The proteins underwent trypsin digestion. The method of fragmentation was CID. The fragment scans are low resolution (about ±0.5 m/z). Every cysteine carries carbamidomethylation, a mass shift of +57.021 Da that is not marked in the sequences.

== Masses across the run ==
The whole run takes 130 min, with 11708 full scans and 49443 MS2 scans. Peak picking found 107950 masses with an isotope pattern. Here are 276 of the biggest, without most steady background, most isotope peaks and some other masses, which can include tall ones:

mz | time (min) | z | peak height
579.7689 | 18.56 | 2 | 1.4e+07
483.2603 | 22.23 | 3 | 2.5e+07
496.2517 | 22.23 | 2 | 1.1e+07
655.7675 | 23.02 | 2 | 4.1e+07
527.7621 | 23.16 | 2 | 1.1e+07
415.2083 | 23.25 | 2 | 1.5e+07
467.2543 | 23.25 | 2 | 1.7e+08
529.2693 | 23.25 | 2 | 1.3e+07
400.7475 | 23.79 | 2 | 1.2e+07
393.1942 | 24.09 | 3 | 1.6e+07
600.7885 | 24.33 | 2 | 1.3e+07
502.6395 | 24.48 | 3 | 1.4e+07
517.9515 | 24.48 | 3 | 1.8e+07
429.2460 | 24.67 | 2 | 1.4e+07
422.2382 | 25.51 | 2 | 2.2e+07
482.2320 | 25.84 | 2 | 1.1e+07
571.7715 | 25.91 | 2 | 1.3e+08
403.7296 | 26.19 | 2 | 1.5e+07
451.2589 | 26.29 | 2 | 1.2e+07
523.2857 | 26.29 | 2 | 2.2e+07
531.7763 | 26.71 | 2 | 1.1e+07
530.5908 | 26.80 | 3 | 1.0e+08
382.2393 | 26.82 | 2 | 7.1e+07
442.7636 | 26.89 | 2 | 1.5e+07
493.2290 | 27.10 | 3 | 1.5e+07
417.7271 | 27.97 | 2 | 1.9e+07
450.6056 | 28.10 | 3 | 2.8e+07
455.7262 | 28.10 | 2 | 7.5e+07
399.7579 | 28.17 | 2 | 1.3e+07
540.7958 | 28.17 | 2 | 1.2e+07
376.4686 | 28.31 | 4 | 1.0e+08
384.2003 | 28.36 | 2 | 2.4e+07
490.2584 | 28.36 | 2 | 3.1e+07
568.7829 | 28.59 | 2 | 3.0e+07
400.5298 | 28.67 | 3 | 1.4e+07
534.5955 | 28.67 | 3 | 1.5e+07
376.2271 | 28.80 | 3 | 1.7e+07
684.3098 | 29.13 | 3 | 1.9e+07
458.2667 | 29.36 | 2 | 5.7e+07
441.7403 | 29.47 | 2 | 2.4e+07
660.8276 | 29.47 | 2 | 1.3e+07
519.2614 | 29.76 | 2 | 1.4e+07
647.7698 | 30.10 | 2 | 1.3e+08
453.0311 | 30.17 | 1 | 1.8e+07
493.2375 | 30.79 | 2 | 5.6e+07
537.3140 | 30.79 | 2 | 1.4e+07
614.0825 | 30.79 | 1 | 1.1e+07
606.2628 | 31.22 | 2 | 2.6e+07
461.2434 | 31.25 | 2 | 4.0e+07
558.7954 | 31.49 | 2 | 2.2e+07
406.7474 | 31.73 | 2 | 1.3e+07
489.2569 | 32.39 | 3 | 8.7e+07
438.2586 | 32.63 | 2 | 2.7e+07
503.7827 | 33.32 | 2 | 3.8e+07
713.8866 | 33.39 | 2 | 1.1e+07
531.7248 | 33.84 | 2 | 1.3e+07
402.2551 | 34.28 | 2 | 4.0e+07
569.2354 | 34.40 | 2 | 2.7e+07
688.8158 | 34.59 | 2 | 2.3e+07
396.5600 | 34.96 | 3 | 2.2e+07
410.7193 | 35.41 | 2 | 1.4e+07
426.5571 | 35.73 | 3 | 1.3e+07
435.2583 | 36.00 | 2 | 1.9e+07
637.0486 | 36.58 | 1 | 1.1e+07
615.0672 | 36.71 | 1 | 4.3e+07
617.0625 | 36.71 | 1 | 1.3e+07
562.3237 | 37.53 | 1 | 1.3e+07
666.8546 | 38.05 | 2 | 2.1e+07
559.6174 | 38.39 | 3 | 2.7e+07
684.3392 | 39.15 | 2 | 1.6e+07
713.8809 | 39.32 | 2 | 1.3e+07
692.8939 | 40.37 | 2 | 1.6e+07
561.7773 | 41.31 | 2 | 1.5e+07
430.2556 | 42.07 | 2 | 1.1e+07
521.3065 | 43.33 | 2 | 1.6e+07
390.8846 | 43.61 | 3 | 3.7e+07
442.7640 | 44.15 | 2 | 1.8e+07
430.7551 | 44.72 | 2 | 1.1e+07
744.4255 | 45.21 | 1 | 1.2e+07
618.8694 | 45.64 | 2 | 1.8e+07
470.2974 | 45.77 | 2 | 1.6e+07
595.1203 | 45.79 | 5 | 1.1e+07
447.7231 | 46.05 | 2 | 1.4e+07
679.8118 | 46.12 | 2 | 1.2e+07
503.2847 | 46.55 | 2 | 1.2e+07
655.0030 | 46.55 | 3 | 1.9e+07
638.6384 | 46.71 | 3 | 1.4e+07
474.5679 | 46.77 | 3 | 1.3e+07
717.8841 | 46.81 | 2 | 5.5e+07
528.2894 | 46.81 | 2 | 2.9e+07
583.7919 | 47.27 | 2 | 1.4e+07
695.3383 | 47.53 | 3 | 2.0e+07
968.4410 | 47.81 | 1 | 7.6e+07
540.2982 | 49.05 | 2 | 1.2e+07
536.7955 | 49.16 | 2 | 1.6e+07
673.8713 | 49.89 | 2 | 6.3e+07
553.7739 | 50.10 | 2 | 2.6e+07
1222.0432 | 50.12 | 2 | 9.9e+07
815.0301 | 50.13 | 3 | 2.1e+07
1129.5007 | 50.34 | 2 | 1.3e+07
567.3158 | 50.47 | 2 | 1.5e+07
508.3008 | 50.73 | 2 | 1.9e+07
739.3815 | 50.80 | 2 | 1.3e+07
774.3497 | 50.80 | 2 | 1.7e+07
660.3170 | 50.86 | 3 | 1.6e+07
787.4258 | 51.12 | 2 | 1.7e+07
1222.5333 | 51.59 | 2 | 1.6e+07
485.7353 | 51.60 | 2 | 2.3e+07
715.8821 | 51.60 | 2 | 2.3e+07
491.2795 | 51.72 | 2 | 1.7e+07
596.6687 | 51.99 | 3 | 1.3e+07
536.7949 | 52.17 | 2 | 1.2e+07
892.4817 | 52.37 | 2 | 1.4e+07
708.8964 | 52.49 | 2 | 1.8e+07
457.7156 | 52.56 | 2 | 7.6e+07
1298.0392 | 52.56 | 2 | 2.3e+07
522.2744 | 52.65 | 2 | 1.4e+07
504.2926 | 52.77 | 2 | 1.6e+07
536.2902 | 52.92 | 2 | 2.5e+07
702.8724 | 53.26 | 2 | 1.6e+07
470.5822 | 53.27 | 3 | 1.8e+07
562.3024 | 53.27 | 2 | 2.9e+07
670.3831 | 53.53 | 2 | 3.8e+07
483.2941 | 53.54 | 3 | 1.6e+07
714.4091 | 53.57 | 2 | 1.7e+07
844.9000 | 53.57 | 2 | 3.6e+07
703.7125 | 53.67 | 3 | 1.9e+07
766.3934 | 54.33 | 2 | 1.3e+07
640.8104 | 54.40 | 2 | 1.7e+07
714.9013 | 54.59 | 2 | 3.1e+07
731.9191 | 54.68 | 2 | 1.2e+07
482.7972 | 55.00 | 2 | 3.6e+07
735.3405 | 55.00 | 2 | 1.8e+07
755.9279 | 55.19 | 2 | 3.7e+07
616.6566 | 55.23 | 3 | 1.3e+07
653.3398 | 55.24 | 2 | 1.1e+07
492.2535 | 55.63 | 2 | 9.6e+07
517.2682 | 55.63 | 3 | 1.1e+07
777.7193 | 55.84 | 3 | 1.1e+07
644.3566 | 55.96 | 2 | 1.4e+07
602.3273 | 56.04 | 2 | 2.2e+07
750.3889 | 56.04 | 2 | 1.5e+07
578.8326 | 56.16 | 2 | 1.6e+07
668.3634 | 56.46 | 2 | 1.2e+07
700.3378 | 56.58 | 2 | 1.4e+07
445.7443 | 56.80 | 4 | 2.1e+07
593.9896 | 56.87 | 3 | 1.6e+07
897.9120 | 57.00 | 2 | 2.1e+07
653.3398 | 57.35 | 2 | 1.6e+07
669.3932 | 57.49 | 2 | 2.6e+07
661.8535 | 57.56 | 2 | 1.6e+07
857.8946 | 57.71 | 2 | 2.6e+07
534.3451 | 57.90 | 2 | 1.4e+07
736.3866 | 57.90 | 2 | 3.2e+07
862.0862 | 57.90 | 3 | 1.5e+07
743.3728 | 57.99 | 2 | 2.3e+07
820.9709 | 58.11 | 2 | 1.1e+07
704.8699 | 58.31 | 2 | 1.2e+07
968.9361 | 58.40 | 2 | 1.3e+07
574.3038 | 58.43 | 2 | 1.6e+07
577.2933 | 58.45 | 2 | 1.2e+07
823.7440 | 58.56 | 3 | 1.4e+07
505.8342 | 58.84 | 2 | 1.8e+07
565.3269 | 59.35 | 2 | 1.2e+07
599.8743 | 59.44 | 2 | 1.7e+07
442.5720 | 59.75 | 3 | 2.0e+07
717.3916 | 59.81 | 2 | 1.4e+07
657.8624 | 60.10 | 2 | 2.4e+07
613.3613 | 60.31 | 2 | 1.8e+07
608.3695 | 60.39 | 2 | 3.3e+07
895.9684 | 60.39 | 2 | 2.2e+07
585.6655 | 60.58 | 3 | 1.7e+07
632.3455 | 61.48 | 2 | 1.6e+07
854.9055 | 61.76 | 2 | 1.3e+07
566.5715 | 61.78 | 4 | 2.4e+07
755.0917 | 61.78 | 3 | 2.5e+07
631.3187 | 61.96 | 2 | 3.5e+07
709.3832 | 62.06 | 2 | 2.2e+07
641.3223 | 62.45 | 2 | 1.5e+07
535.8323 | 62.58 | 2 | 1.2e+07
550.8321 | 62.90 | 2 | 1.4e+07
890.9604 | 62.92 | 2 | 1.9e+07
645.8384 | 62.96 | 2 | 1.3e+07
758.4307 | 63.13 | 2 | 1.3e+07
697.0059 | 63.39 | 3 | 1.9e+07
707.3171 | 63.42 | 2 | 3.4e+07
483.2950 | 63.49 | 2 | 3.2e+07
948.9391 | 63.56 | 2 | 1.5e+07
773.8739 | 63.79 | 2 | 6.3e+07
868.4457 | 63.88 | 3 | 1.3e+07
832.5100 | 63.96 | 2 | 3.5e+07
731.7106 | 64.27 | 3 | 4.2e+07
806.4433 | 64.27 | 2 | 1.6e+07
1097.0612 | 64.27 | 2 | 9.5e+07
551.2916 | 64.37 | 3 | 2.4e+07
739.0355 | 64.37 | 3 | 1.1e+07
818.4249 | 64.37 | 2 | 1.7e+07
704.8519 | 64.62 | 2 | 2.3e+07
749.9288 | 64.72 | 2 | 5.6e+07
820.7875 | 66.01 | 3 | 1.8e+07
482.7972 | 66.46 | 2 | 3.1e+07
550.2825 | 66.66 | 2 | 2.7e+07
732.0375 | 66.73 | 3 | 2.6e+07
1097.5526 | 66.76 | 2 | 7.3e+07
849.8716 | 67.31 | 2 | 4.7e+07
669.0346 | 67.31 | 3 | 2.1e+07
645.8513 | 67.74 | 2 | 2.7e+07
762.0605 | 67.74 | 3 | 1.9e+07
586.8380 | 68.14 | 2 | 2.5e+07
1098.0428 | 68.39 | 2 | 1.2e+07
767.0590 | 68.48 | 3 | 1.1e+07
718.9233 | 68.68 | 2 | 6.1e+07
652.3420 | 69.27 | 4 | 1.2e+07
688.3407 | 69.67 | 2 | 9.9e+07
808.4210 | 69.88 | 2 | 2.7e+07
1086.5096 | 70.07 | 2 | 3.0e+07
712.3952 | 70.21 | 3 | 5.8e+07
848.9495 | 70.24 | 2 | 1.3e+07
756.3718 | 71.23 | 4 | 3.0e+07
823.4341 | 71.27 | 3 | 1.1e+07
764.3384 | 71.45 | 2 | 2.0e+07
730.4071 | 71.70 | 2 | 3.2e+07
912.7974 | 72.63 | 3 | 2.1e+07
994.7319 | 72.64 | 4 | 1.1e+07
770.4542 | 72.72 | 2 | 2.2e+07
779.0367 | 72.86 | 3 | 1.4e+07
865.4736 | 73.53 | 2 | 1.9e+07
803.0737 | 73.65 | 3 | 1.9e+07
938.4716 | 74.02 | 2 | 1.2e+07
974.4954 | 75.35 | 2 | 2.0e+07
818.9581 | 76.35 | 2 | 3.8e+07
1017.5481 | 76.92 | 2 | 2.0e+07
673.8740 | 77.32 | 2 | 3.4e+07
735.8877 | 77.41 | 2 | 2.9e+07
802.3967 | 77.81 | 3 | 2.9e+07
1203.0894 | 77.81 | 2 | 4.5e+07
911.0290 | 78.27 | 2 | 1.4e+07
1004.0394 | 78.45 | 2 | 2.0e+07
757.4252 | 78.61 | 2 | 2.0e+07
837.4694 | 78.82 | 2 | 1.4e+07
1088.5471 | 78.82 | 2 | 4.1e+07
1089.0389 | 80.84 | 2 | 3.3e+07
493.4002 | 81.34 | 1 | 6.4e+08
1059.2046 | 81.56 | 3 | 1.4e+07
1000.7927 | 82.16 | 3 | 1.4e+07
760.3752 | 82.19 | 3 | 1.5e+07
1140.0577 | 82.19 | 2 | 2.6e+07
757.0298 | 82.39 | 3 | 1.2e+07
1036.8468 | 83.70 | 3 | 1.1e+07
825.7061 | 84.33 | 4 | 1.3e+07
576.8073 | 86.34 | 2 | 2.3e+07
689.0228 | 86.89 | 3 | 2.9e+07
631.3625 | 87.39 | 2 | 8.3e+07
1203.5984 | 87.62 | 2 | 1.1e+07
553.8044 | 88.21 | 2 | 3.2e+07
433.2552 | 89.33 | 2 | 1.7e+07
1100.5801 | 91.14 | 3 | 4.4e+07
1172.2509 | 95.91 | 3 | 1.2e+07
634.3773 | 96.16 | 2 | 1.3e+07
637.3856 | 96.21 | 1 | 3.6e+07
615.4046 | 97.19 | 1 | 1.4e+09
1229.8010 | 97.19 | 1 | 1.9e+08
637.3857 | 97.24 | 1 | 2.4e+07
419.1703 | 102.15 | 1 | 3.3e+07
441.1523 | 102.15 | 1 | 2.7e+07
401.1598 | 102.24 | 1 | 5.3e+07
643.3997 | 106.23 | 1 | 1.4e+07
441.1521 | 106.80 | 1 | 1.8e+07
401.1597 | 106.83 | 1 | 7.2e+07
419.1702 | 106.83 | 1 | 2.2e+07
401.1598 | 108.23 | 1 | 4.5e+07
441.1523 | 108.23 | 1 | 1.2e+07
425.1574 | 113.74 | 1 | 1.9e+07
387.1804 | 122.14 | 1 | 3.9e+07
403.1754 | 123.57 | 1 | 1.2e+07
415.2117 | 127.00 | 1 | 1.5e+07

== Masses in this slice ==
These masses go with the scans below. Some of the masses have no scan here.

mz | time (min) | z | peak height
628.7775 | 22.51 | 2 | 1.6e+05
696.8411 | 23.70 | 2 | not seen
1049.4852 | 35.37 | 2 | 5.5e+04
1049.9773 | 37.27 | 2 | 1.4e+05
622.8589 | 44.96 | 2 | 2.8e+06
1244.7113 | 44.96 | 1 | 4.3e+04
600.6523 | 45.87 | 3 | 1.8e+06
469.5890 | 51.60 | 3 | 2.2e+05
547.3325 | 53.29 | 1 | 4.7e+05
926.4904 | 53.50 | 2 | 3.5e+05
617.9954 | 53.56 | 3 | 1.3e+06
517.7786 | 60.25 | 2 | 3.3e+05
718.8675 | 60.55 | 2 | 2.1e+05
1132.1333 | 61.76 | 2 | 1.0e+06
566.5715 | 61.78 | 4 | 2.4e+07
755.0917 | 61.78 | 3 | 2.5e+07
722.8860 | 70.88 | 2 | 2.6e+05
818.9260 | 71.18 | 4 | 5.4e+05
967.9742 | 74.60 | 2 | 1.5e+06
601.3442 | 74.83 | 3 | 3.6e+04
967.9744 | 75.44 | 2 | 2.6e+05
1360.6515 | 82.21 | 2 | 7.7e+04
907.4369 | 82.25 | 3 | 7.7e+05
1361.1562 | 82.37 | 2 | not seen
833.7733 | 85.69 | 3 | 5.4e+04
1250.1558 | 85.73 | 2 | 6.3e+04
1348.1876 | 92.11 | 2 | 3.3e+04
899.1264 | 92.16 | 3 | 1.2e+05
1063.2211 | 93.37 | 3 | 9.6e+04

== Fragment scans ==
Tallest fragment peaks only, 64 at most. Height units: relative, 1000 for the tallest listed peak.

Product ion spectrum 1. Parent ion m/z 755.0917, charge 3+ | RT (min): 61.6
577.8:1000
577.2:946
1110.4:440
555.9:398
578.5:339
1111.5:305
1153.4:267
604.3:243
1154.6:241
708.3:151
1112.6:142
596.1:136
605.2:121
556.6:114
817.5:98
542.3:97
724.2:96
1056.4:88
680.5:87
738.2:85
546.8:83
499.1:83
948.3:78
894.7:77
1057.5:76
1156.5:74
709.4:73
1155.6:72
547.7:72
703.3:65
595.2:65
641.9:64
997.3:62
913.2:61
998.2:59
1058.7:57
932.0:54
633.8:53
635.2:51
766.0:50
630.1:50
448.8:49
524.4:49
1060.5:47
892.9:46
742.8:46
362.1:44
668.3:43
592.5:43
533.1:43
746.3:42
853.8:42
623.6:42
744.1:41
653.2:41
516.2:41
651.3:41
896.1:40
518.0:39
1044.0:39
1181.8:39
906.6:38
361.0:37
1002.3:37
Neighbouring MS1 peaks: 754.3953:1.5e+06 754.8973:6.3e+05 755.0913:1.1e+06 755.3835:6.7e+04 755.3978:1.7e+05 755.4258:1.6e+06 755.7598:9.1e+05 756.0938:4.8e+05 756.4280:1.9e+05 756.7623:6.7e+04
Proposed peptide: KKFETLSYLPPLTDEQLLK
Conf.: 99%
Matched peaks:
- y5, 630.1
- y9, 1056.4
- y10, 1153.4
- y10^2+, 577.8
- y11^2+, 633.8
- b4, 533.1
- b8, 997.3
- b8^2+, 499.1
- b9, 1110.4
- b9^2+, 555.9
- b10^2+, 604.3
- b14^2+, 817.5
- b4-NH3, 516.2
- b9-H2O^2+, 546.8
- b9 iso1, 1111.5
- y10 iso1, 1154.6

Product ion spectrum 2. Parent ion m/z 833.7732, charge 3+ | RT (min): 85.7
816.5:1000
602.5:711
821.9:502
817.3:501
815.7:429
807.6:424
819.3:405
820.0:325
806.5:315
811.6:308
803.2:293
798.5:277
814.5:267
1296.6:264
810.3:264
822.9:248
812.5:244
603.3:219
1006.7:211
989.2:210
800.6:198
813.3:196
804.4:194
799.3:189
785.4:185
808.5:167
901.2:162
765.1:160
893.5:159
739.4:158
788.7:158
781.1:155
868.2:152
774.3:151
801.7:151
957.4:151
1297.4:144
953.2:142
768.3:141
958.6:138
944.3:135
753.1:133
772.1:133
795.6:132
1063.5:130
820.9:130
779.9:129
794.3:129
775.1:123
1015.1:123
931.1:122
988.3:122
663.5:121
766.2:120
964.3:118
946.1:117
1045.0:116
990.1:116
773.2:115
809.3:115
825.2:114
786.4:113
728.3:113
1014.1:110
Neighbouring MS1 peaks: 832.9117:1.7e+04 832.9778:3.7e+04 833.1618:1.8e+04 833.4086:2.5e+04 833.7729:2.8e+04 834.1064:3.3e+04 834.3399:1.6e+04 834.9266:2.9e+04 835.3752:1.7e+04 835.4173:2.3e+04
Proposed peptide: VISLGIGDTTEPIPEVITSAMAER
Conf.: 60%
Matched peaks:
- y11^2+, 602.5
- y14^2+, 772.1
- b10, 957.4
- b13, 1296.6
- b16^2+, 811.6
- b17^2+, 868.2
- b13 iso1, 1297.4

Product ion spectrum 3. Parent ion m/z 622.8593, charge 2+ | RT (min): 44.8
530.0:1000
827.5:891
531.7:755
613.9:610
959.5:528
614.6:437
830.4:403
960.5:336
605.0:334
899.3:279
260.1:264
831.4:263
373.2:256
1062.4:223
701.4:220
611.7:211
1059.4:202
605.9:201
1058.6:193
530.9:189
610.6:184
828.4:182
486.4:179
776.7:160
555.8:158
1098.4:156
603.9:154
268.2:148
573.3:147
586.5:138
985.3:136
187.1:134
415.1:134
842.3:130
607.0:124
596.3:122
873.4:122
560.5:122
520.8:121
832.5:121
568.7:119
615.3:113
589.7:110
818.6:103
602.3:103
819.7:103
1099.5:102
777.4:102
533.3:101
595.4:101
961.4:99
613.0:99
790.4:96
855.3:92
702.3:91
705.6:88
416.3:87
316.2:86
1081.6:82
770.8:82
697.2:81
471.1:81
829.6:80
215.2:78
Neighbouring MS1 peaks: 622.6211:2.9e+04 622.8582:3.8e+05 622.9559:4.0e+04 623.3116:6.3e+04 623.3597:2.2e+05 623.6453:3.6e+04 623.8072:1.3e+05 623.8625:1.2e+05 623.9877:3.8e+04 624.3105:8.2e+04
Proposed peptide: VSVEENTLIIK
Conf.: 99%
Matched peaks:
- y2, 260.1
- y3, 373.2
- y4, 486.4
- y6, 701.4
- y7, 830.4
- y8, 959.5
- y9, 1058.6
- y9^2+, 530.0
- y10^2+, 573.3
- b2, 187.1
- b4, 415.1
- b3-H2O, 268.2
- b8-NH3, 855.3
- b10-NH3, 1081.6
- precursor-H2O^2+, 613.9
- precursor-NH3^2+, 614.6
- y6 iso1, 702.3
- y7 iso1, 831.4
- y8 iso1, 960.5

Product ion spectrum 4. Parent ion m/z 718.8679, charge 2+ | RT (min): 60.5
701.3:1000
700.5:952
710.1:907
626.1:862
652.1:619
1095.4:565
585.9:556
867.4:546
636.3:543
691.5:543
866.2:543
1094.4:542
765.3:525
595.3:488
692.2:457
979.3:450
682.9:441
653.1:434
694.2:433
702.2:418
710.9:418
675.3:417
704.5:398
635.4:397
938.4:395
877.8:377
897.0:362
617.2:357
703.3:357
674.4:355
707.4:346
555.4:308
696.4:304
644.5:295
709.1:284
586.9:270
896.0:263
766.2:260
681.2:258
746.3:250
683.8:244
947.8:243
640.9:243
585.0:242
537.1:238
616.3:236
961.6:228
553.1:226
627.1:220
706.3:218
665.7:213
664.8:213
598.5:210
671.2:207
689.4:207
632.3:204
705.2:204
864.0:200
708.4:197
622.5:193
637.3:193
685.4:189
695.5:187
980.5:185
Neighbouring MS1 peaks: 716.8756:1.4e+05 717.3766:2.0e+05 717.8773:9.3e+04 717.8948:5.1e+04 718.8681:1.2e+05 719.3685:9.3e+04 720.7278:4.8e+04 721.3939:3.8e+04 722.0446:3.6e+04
Proposed peptide: SVGVDLTLDDFQK
Conf.: 99%
Matched peaks:
- y4, 537.1
- y5, 652.1
- y6, 765.3
- y7, 866.2
- y8, 979.3
- y9, 1094.4
- y12^2+, 675.3
- b6-H2O, 553.1
- y6 iso1, 766.2

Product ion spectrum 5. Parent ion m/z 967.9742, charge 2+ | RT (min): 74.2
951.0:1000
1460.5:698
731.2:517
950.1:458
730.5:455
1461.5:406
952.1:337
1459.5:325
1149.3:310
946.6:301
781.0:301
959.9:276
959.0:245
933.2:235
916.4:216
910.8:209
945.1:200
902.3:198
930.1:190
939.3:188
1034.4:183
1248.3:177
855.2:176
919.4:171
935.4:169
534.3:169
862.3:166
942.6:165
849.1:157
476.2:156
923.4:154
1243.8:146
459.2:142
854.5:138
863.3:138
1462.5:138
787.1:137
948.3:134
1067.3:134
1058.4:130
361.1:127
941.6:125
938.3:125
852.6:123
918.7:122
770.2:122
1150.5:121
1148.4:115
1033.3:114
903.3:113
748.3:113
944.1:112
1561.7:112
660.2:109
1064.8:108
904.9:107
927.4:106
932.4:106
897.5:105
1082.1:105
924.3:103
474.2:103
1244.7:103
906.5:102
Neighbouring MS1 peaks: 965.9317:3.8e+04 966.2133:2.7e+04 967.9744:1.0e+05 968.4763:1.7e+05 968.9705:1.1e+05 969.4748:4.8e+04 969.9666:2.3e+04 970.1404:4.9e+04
Proposed peptide: QVFTPNVDATN[Deamidated]SWLWR
Conf.: 65%
Runners-up: QVFTPN[Deamidated]VDATNSWLWR (15%)
Matched peaks (top candidate):
- y2, 361.1
- y3, 474.2
- y4, 660.2
- y6, 862.3
- y8, 1034.4
- y9, 1149.3
- y10, 1248.3
- y12, 1459.5
- y12^2+, 730.5
- y13^2+, 781.0
- y14^2+, 854.5
- b4, 476.2
- precursor-H2O^2+, 959.0
- y9 iso1, 1150.5

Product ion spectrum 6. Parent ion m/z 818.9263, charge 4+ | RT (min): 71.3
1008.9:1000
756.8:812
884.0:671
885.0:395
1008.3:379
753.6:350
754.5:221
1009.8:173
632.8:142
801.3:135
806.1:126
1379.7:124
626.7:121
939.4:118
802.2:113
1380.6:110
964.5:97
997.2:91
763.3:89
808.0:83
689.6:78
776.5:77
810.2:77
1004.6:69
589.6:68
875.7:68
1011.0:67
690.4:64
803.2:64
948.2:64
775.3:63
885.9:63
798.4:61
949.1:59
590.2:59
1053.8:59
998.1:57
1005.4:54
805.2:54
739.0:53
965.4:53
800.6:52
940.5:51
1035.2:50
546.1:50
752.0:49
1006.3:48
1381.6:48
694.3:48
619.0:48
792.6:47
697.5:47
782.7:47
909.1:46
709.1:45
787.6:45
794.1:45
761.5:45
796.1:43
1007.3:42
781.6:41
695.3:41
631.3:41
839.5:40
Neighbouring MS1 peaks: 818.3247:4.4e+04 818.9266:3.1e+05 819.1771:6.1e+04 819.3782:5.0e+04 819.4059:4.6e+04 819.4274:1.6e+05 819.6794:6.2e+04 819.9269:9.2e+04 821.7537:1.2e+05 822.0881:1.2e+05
Proposed peptide: LGLVECVNHELLQPYPVLYEKPGDYVAR picked at isotope +1
Conf.: 45%
Matched peaks:
- y16^2+, 948.2
- y25^3+, 997.2
- b11^2+, 632.8
- b13^2+, 753.6
- y16-NH3^2+ or y16-H2O^2+, 939.4

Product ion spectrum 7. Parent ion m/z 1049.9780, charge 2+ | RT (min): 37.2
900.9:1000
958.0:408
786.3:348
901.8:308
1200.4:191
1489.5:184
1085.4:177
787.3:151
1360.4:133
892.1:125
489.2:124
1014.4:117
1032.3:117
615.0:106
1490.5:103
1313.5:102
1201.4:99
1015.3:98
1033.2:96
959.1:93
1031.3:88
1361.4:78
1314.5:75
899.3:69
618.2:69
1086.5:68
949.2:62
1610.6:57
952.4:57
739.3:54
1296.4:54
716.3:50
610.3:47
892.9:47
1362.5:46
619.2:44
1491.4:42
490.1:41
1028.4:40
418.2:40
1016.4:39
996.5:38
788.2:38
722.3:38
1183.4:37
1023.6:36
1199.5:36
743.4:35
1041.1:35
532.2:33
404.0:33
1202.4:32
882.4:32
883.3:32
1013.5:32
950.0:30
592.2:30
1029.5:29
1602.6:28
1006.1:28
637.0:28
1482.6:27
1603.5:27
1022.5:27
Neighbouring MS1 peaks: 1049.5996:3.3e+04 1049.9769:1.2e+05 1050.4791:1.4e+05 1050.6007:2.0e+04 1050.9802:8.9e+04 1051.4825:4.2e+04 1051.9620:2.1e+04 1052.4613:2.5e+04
Proposed peptide: AINPTLECNGQN[Deamidated]PAEAQDR
Conf.: 70%
Runners-up: AINPTLECN[Deamidated]GQNPAEAQDR (20%)
Matched peaks (top candidate):
- y3, 418.2
- y4, 489.2
- y5, 618.2
- y7, 786.3
- y11, 1200.4
- y12, 1360.4
- y13, 1489.5
- y14, 1602.6
- y16^2+, 900.9
- y17^2+, 958.0
- y18^2+, 1014.4
- b6, 610.3
- b7, 739.3
- b8, 899.3
- b9, 1013.5
- b12, 1313.5
- b15, 1610.6
- y11-NH3, 1183.4
- y16-H2O^2+, 892.1
- b6-H2O, 592.2
- b7-NH3, 722.3
- b8-NH3, 882.4
- b9-NH3, 996.5
- b12-NH3, 1296.4
- y4 iso1, 490.1
- y7 iso1, 787.3
- y11 iso1, 1201.4
- b12 iso1, 1314.5
- y12 iso1, 1361.4
- y13 iso1, 1490.5
- y14 iso1, 1603.5

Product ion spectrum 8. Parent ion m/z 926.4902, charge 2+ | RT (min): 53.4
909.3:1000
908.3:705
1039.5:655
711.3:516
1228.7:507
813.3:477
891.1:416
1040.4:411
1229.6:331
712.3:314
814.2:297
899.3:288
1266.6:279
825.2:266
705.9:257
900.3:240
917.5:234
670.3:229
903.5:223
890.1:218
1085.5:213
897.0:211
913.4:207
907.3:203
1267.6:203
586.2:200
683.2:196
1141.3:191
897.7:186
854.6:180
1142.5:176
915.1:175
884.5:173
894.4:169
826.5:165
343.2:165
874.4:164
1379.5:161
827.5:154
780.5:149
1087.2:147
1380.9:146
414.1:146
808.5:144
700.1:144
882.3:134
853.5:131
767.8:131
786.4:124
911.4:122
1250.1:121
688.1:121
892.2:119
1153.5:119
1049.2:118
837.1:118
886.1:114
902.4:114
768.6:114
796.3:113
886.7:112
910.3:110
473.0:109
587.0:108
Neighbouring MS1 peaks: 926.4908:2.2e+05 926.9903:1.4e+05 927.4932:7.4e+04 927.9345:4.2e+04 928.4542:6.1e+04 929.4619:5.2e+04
Proposed peptide: HGDYINIITNPSLAPAR
Conf.: 99%
Matched peaks:
- y3, 343.2
- y4, 414.1
- y7, 711.3
- y8, 825.2
- y10, 1039.5
- y12, 1266.6
- y13, 1379.5
- b4, 473.0
- b5, 586.2
- b6, 700.1
- b7, 813.3
- b10, 1141.3
- b6-NH3, 683.2
- b7-NH3, 796.3
- b8-H2O, 908.3
- b8-NH3 or y9-NH3, 909.3
- precursor-H2O^2+, 917.5
- b7 iso1, 814.2
- y10 iso1, 1040.4
- y12 iso1, 1267.6

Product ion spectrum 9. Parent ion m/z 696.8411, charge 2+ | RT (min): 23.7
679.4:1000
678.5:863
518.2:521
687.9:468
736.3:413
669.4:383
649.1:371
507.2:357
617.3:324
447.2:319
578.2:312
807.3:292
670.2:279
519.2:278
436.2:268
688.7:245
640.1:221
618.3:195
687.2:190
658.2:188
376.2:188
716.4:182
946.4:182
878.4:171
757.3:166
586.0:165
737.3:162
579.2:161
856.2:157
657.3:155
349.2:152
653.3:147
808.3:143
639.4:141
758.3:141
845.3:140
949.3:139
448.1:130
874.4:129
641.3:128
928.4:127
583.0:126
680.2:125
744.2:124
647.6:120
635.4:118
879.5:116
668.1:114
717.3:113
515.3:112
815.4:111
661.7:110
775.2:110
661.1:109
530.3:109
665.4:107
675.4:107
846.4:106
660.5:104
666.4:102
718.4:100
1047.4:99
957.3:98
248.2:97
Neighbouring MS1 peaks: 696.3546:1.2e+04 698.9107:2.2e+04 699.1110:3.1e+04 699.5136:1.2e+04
Proposed peptide: VSEQAAASAAASSSR
Conf.: 99%
Matched peaks:
- y3, 349.2
- y4, 436.2
- y5, 507.2
- y6, 578.2
- y7, 649.1
- y8, 736.3
- y9, 807.3
- y10, 878.4
- y11, 949.3
- b5, 515.3
- b7, 657.3
- b8, 744.2
- b9, 815.4
- precursor-H2O^2+, 687.9
- y8 iso1, 737.3
- y9 iso1, 808.3
- y10 iso1, 879.5

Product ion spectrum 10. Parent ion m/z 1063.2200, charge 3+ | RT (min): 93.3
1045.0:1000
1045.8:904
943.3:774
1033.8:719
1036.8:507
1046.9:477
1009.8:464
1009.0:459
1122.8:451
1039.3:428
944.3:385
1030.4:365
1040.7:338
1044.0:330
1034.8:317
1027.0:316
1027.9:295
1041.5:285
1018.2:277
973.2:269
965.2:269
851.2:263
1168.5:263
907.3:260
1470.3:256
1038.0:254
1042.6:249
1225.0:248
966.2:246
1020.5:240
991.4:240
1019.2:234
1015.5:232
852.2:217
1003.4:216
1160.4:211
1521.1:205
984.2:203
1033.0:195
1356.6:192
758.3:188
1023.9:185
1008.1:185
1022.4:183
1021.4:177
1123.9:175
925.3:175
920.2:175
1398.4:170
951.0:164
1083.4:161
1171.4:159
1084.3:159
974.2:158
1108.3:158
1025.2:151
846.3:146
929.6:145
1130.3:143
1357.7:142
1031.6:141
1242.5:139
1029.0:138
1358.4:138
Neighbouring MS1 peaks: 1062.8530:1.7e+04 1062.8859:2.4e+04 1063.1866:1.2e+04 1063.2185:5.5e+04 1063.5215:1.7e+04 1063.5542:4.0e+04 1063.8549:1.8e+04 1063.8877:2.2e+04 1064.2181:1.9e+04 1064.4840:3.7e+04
Proposed peptide: FQPESGLTLSSDGILATLNADLPAEGLDLTK picked at isotope +1
Conf.: 55%
Runners-up: FQPESGLTLSSDGILATLN[Deamidated]ADLPAEGLDLTK (5%)
Matched peaks (top candidate):
- y8, 846.3
- y9, 943.3
- y12, 1242.5
- y20^2+, 1020.5
- b19^2+, 973.2
- b20^2+, 1009.0
- b22^2+, 1122.8
- b29^2+, 1470.3
- y11 or b23^2+, 1171.4
- y13 or b27^2+, 1356.6
- y9 iso1, 944.3

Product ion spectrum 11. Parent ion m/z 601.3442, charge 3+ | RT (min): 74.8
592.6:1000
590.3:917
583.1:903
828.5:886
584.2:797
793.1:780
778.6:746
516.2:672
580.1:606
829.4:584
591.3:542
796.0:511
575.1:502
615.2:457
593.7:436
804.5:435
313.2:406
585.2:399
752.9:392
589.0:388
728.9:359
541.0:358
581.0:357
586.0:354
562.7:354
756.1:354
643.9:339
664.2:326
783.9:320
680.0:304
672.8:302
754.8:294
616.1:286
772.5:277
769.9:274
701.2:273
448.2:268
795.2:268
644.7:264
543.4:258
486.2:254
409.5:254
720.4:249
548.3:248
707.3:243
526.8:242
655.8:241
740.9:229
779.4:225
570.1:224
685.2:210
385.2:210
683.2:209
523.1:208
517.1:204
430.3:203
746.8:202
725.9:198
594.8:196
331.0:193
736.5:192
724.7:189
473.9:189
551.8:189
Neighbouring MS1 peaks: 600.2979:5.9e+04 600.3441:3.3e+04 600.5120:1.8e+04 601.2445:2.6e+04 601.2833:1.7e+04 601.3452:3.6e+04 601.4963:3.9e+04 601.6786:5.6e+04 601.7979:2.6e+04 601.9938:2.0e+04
Proposed peptide: VFVSAASGAVGQIVGQLAK
Conf.: 45%
Runners-up: VFVSAASGAVGQLVGQLAK (45%)
Matched peaks (top candidate):
- y3, 331.0
- y5, 516.2
- y6, 615.2
- y15^2+, 685.2
- y16^2+, 728.9
- y17^2+, 778.6
- b6, 575.1
- b11^2+, 473.9
- b14^2+, 643.9
- b16^2+, 736.5
- b17^2+, 793.1
- b18^2+, 828.5
- b5-H2O, 486.2
- b8-H2O, 701.2
- y5 iso1, 517.1

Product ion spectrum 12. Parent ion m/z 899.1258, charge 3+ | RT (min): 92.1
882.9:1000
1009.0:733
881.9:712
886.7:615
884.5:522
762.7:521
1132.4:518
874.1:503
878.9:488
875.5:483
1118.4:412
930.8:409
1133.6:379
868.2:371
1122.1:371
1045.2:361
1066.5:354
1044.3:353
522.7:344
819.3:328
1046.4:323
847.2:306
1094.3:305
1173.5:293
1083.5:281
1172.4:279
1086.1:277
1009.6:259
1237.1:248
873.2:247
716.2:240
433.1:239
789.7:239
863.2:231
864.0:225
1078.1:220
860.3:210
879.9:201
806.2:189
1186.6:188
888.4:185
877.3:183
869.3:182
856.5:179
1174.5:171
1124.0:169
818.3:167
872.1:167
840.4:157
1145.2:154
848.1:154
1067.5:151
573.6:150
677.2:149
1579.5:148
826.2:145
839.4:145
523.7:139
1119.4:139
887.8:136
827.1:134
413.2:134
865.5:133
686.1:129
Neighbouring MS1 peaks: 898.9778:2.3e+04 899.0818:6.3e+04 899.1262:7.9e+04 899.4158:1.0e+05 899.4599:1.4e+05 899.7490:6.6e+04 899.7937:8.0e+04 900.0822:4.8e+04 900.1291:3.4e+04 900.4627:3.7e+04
Proposed peptide: AIDLLYDAALISSGFTPENPAQFGGK
Conf.: 90%
Matched peaks:
- y8, 818.3
- y10, 1044.3
- y10^2+, 522.7
- y11^2+, 573.6
- y15^2+, 762.7
- y16^2+, 819.3
- b4, 413.2
- b20^2+, 1045.2
- b18-H2O^2+, 930.8
- b8 or y17^2+, 875.5

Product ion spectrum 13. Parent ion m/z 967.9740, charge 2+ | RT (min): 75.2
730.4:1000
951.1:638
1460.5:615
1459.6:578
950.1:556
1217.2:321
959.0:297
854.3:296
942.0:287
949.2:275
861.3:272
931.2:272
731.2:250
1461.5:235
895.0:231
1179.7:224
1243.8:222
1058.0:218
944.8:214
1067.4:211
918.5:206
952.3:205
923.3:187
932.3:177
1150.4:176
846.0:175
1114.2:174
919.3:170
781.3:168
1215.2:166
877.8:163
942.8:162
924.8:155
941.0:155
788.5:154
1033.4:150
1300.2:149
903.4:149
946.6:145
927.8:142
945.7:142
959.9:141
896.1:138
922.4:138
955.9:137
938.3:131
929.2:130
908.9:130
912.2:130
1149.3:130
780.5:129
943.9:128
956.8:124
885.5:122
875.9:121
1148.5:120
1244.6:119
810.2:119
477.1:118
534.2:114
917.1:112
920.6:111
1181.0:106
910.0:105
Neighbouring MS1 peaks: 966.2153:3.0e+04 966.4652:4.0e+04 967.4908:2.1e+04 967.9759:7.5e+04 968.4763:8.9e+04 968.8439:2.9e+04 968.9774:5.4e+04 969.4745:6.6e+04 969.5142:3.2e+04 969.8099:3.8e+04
Proposed peptide: QVFTPN[Deamidated]VDATNSWLWR
Conf.: 50%
Matched peaks:
- y6, 861.3
- y8, 1033.4
- y9, 1148.5
- y12, 1459.6
- y12^2+, 730.4
- y14^2+, 854.3
- precursor-H2O^2+, 959.0
- y12 iso1, 1460.5

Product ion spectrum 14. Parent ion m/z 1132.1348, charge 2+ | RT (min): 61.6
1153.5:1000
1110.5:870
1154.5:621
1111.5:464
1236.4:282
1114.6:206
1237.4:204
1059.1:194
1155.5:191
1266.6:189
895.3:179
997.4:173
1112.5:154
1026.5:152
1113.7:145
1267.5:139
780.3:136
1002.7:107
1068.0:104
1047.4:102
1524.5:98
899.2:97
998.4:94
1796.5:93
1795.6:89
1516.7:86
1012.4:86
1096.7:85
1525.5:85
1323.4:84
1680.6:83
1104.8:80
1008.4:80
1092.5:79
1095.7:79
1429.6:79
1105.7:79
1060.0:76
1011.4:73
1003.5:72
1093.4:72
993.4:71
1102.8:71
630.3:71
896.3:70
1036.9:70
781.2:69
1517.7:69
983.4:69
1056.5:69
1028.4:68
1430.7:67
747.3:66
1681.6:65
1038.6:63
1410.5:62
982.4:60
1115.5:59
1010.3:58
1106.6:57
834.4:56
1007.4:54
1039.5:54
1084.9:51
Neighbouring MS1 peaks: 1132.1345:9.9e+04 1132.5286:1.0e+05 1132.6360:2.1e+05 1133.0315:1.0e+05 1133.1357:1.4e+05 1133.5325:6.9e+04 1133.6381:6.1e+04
The same neutral mass as scan 1, in a different charge state and at about the same time. Recurring here: that scan's b8, b9, y5, y9 and y10.
Proposed peptide: KKFETLSYLPPLTDEQLLK
Conf.: 99%
Matched peaks:
- y5, 630.3
- y9, 1056.5
- y10, 1153.5
- y11, 1266.6
- y12, 1429.6
- y13, 1516.7
- y18^2+, 1068.0
- b6, 747.3
- b7, 834.4
- b8, 997.4
- b9, 1110.5
- b17^2+, 1002.7
- y9-H2O, 1038.6
- b9-H2O, 1092.5
- b18^2+ or y18-H2O^2+, 1059.1
- b8 iso1, 998.4
- b9 iso1, 1111.5
- y10 iso1, 1154.5
- y11 iso1, 1267.5
- y12 iso1, 1430.7
- y13 iso1, 1517.7

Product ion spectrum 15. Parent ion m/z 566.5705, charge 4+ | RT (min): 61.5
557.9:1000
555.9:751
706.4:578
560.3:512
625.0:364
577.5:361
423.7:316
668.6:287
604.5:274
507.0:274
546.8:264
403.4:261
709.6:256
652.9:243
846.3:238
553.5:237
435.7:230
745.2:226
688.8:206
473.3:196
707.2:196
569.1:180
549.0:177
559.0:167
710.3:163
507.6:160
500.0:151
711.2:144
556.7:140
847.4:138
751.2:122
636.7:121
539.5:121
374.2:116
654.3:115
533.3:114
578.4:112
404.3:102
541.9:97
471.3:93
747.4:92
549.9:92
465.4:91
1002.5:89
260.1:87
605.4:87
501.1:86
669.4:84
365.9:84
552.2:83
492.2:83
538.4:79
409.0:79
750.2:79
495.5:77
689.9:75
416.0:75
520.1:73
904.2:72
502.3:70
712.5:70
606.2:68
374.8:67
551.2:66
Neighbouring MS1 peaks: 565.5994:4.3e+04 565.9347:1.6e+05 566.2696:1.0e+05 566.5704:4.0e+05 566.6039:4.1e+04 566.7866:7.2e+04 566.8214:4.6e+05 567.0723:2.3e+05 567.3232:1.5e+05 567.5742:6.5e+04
Same neutral mass as scan 1, in a different charge state and at about the same time. Shared peaks include that scan's b4, b9^2+, b10^2+ and y10^2+.
Proposed peptide: KKFETLSYLPPLTDEQLLK
Conf.: 99%
Matched peaks:
- y2, 260.1
- y7, 846.3
- y7^2+, 423.7
- y10^2+, 577.5
- y18^3+, 712.5
- b4, 533.3
- b6, 747.4
- b9^2+, 555.9
- b10^2+, 604.5
- b11^2+, 652.9
- b12^2+, 709.6
- b17^2+, 1002.5
- y7 iso1, 847.4

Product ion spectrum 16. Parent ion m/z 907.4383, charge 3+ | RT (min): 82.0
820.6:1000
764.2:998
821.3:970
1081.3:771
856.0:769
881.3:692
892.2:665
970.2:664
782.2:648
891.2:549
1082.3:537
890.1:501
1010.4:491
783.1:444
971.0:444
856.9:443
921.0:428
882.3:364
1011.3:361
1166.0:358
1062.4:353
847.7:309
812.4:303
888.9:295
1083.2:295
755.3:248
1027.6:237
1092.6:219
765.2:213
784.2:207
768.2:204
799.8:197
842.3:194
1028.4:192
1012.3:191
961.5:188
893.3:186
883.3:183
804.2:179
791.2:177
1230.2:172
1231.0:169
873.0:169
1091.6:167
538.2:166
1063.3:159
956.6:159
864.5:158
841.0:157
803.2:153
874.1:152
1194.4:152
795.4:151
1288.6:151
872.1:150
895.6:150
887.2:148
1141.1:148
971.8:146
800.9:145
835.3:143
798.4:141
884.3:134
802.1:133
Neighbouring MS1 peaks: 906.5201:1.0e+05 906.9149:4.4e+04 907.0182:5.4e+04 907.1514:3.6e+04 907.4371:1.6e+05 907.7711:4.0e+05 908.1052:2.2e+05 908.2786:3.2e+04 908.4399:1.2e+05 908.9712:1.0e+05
Proposed peptide: AIEDAIEWLDKNQLAEVDEFEDK
Conf.: 90%
Matched peaks:
- y4, 538.2
- y6, 782.2
- y7, 881.3
- y8, 1010.4
- y9, 1081.3
- y10, 1194.4
- y20^3+, 803.2
- b14^2+, 820.6
- b15^2+, 856.0
- b17^2+, 970.2
- b18^2+, 1027.6
- b20^2+, 1166.0
- b21^2+, 1230.2
- y7 iso1, 882.3
- y8 iso1, 1011.3
- y9 iso1, 1082.3

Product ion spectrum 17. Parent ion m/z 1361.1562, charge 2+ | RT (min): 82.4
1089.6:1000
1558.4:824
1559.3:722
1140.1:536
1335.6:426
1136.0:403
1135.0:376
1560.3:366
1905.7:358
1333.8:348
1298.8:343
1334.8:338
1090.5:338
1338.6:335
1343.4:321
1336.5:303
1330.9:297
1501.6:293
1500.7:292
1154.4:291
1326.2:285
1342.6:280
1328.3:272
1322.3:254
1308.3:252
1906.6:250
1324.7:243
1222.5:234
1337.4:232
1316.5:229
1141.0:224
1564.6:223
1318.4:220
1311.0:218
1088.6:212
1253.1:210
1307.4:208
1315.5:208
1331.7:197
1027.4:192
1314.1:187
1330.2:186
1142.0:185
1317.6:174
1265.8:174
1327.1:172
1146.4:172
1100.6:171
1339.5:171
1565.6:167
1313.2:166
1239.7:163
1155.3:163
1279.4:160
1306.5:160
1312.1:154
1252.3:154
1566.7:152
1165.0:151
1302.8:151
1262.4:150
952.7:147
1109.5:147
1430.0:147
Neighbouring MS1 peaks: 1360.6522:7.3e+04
Proposed peptide: AIEDAIEWLDKNQLAEVDEFEDK picked at isotope +1
Conf.: 25%
Runners-up: EYQCMDHNSFASPLDPTIKLRAK (20%)
Matched peaks (top candidate):
- y13, 1564.6
- y13 iso1, 1565.6

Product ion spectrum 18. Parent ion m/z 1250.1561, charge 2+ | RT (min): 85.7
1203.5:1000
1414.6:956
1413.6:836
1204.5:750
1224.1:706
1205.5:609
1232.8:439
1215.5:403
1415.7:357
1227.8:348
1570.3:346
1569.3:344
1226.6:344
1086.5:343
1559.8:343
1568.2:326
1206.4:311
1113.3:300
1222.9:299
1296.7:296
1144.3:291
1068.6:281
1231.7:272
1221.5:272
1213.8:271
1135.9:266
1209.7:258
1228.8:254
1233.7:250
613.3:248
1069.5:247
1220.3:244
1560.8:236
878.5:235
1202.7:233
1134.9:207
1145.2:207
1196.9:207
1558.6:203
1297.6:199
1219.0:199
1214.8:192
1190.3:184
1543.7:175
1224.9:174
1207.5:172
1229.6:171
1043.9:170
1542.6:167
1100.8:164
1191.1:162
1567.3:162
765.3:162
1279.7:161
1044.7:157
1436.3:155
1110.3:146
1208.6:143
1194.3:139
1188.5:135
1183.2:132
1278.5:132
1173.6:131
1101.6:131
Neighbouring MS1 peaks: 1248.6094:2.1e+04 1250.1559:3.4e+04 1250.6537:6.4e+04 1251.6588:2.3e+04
Proposed peptide: VISLGIGDTTEPIPEVITSAMAER
Conf.: 90%
Matched peaks:
- y7, 765.3
- y8, 878.5
- y11, 1203.5
- y13, 1413.6
- y14, 1542.6
- y20^2+, 1043.9
- y22^2+, 1144.3
- b11, 1086.5
- b13, 1296.7
- b11-H2O, 1068.6
- b13-H2O, 1278.5
- y11 iso1, 1204.5
- b13 iso1, 1297.6
- y14 iso1, 1543.7

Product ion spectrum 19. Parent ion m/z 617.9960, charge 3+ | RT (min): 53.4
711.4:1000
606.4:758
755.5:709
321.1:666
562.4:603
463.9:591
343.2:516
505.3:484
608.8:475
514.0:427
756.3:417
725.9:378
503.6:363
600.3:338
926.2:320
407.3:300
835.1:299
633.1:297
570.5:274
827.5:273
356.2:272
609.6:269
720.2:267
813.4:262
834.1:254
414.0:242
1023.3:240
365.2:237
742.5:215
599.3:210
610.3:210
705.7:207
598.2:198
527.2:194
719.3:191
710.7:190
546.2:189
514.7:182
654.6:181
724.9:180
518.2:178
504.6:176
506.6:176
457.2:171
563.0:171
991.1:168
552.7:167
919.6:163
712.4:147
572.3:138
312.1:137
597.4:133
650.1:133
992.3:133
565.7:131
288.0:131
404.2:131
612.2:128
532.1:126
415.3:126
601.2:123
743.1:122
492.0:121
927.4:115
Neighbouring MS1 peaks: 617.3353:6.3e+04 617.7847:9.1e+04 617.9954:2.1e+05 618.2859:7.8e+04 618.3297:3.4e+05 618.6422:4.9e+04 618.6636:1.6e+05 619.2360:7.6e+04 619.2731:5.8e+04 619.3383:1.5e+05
The same neutral mass as scan 8, in a different charge state and at about the same time. Recurring here: scan 8's b7, y3 and y7.
Proposed peptide: HGDYINIITNPSLAPAR
Conf.: 90%
Matched peaks:
- y3, 343.2
- y5, 527.2
- y7, 711.4
- b7, 813.4
- b7^2+, 407.3
- b9^2+, 514.0
- b13^2+, 720.2
- b14^2+, 755.5
- b9-H2O^2+, 505.3
- b10-H2O^2+, 562.4
- y9^2+ or b8^2+, 463.9
- b8 or y9, 926.2
- precursor-H2O^3+, 612.2
- y7 iso1, 712.4

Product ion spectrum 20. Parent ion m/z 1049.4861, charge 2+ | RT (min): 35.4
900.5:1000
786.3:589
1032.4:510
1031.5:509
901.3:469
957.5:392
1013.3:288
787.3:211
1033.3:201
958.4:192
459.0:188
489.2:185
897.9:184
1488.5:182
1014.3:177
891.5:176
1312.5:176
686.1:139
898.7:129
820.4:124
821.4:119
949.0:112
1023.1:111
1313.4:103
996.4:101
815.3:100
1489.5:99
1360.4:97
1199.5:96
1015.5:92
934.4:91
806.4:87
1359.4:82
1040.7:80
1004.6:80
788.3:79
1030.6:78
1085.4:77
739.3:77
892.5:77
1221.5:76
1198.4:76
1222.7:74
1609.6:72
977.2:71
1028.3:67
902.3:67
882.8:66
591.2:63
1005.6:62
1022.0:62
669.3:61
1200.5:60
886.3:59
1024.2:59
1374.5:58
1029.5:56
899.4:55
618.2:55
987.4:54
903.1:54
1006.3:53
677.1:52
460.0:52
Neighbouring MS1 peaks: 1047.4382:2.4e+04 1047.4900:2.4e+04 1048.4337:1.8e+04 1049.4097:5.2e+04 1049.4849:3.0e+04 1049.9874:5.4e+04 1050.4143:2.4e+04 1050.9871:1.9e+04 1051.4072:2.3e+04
Proposed peptide: AINPTLECNGQNPAEAQDR
Conf.: 99%
Matched peaks:
- y4, 489.2
- y5, 618.2
- y7, 786.3
- y9, 1028.3
- y10, 1085.4
- y11, 1199.5
- y12, 1359.4
- y13, 1488.5
- y17^2+, 957.5
- b7, 739.3
- b9, 1013.3
- b11, 1198.4
- b12, 1312.5
- b15, 1609.6
- b9-NH3, 996.4
- y16^2+ or y8, 900.5
- precursor-H2O^2+, 1040.7
- y7 iso1, 787.3
- b9 iso1, 1014.3
- y9 iso1, 1029.5
- y11 iso1, 1200.5
- b12 iso1, 1313.4
- y13 iso1, 1489.5

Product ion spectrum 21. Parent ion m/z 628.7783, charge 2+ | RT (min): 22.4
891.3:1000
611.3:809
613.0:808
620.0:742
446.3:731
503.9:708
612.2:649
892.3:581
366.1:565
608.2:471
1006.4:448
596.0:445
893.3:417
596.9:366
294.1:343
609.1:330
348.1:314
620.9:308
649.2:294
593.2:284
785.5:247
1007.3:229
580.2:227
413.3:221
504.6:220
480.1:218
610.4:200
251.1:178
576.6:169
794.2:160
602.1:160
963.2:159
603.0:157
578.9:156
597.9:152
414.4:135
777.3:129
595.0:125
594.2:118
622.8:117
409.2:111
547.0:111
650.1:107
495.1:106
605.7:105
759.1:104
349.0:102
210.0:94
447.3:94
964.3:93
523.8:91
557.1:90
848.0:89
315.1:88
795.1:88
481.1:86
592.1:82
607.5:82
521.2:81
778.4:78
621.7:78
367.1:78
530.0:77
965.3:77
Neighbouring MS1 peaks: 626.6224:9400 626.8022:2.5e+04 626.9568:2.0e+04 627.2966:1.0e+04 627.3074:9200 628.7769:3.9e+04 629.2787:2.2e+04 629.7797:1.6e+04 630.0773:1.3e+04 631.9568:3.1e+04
Proposed peptide: YSDPSVQADM[Oxidation]K
Conf.: 99%
Matched peaks:
- y2, 294.1
- y3, 409.2
- y4, 480.1
- y5, 608.2
- y7, 794.2
- y8, 891.3
- y8^2+, 446.3
- y9, 1006.4
- y9^2+, 503.9
- b2, 251.1
- b3, 366.1
- b6, 649.2
- b7, 777.3
- b9, 963.2
- b3-H2O, 348.1
- precursor-H2O^2+, 620.0
- b3 iso1, 367.1
- y4 iso1, 481.1
- b6 iso1, 650.1
- b7 iso1, 778.4
- y7 iso1, 795.1
- y8 iso1, 892.3
- b9 iso1, 964.3
- y9 iso1, 1007.3

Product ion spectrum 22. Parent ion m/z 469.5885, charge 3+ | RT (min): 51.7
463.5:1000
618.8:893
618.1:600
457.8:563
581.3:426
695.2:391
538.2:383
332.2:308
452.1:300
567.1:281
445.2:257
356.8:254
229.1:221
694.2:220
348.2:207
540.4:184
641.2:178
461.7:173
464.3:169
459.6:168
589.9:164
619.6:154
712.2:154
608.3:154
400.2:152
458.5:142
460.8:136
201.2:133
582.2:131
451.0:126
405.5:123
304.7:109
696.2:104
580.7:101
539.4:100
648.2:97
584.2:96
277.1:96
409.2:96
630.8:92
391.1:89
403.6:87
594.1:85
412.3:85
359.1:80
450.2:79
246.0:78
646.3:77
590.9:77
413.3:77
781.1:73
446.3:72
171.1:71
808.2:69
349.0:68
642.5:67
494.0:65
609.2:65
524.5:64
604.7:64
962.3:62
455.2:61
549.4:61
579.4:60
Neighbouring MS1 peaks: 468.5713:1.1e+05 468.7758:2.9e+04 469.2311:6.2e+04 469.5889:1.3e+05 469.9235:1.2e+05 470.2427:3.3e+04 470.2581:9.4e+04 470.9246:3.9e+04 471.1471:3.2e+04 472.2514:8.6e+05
Proposed peptide: VELIEGASYLGQK
Conf.: 99%
Matched peaks:
- y3, 332.2
- y4, 445.2
- y5, 608.3
- y5^2+, 304.7
- y6, 695.2
- y6^2+, 348.2
- y8^2+, 412.3
- y11^2+, 589.9
- b2, 229.1
- b4, 455.2
- b5, 584.2
- b6, 641.2
- b7, 712.2
- b7^2+, 356.8
- b8^2+, 400.2
- b9, 962.3
- b10^2+, 538.2
- b12^2+, 630.8
- b8-H2O^2+, 391.1
- precursor-H2O^3+, 463.5
- y4 iso1, 446.3
- y5 iso1, 609.2
- y6 iso1, 696.2

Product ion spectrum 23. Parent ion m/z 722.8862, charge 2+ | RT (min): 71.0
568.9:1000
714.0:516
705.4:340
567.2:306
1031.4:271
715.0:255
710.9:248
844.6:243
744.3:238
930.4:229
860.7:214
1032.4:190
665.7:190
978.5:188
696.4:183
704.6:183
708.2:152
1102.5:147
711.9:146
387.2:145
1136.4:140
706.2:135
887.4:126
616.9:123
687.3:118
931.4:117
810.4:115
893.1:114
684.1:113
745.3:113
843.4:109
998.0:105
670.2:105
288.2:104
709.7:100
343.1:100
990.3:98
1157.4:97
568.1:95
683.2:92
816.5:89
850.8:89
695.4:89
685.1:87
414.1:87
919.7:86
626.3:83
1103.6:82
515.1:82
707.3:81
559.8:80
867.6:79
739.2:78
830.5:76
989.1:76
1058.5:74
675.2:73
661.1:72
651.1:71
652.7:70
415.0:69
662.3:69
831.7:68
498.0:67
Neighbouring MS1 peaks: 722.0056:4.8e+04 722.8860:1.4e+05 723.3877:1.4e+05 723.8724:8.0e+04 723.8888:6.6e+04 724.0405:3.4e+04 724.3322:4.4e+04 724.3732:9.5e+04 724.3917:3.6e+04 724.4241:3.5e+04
Proposed peptide: DNLATSVDELVLR
Conf.: 99%
Matched peaks:
- y2, 288.2
- y3, 387.2
- y6, 744.3
- y7, 843.4
- y8, 930.4
- y9, 1031.4
- y10, 1102.5
- b3, 343.1
- b4, 414.1
- b5, 515.1
- b10, 1058.5
- b11, 1157.4
- b5-NH3, 498.0
- b7-H2O, 683.2
- precursor-H2O^2+, 714.0
- y6 iso1, 745.3
- y8 iso1, 931.4
- y9 iso1, 1032.4
- y10 iso1, 1103.6

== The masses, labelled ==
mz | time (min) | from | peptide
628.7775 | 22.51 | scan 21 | YSDPSVQADM[Oxidation]K
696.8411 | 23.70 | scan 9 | VSEQAAASAAASSSR
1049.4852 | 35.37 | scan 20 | AINPTLECNGQNPAEAQDR
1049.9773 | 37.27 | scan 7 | AINPTLECNGQN[Deamidated]PAEAQDR (site uncertain)
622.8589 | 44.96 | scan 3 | VSVEENTLIIK
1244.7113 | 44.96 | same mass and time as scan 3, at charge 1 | VSVEENTLIIK
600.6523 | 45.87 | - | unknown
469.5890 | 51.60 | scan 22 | VELIEGASYLGQK
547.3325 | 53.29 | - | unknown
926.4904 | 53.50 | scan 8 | HGDYINIITNPSLAPAR
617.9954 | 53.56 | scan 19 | HGDYINIITNPSLAPAR
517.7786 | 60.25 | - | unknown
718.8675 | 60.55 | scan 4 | SVGVDLTLDDFQK
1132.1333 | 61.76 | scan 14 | KKFETLSYLPPLTDEQLLK
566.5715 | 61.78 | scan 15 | KKFETLSYLPPLTDEQLLK
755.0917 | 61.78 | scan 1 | KKFETLSYLPPLTDEQLLK
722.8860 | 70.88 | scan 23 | DNLATSVDELVLR
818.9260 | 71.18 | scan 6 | LGLVECVNHELLQPYPVLYEKPGDYVAR picked at isotope +1 (only a guess)
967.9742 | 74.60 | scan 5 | QVFTPNVDATN[Deamidated]SWLWR (uncertain)
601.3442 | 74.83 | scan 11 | VFVSAASGAVGQIVGQLAK (I or L uncertain)
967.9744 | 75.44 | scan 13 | QVFTPN[Deamidated]VDATNSWLWR (uncertain)
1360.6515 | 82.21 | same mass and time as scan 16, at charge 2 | AIEDAIEWLDKNQLAEVDEFEDK
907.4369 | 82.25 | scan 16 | AIEDAIEWLDKNQLAEVDEFEDK
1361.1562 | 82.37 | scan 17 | AIEDAIEWLDKNQLAEVDEFEDK picked at isotope +1 (only a guess)
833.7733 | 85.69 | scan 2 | VISLGIGDTTEPIPEVITSAMAER (uncertain)
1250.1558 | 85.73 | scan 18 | VISLGIGDTTEPIPEVITSAMAER
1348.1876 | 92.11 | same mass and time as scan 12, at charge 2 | AIDLLYDAALISSGFTPENPAQFGGK
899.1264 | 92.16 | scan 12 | AIDLLYDAALISSGFTPENPAQFGGK
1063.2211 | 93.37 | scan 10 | FQPESGLTLSSDGILATLNADLPAEGLDLTK picked at isotope +1 (uncertain)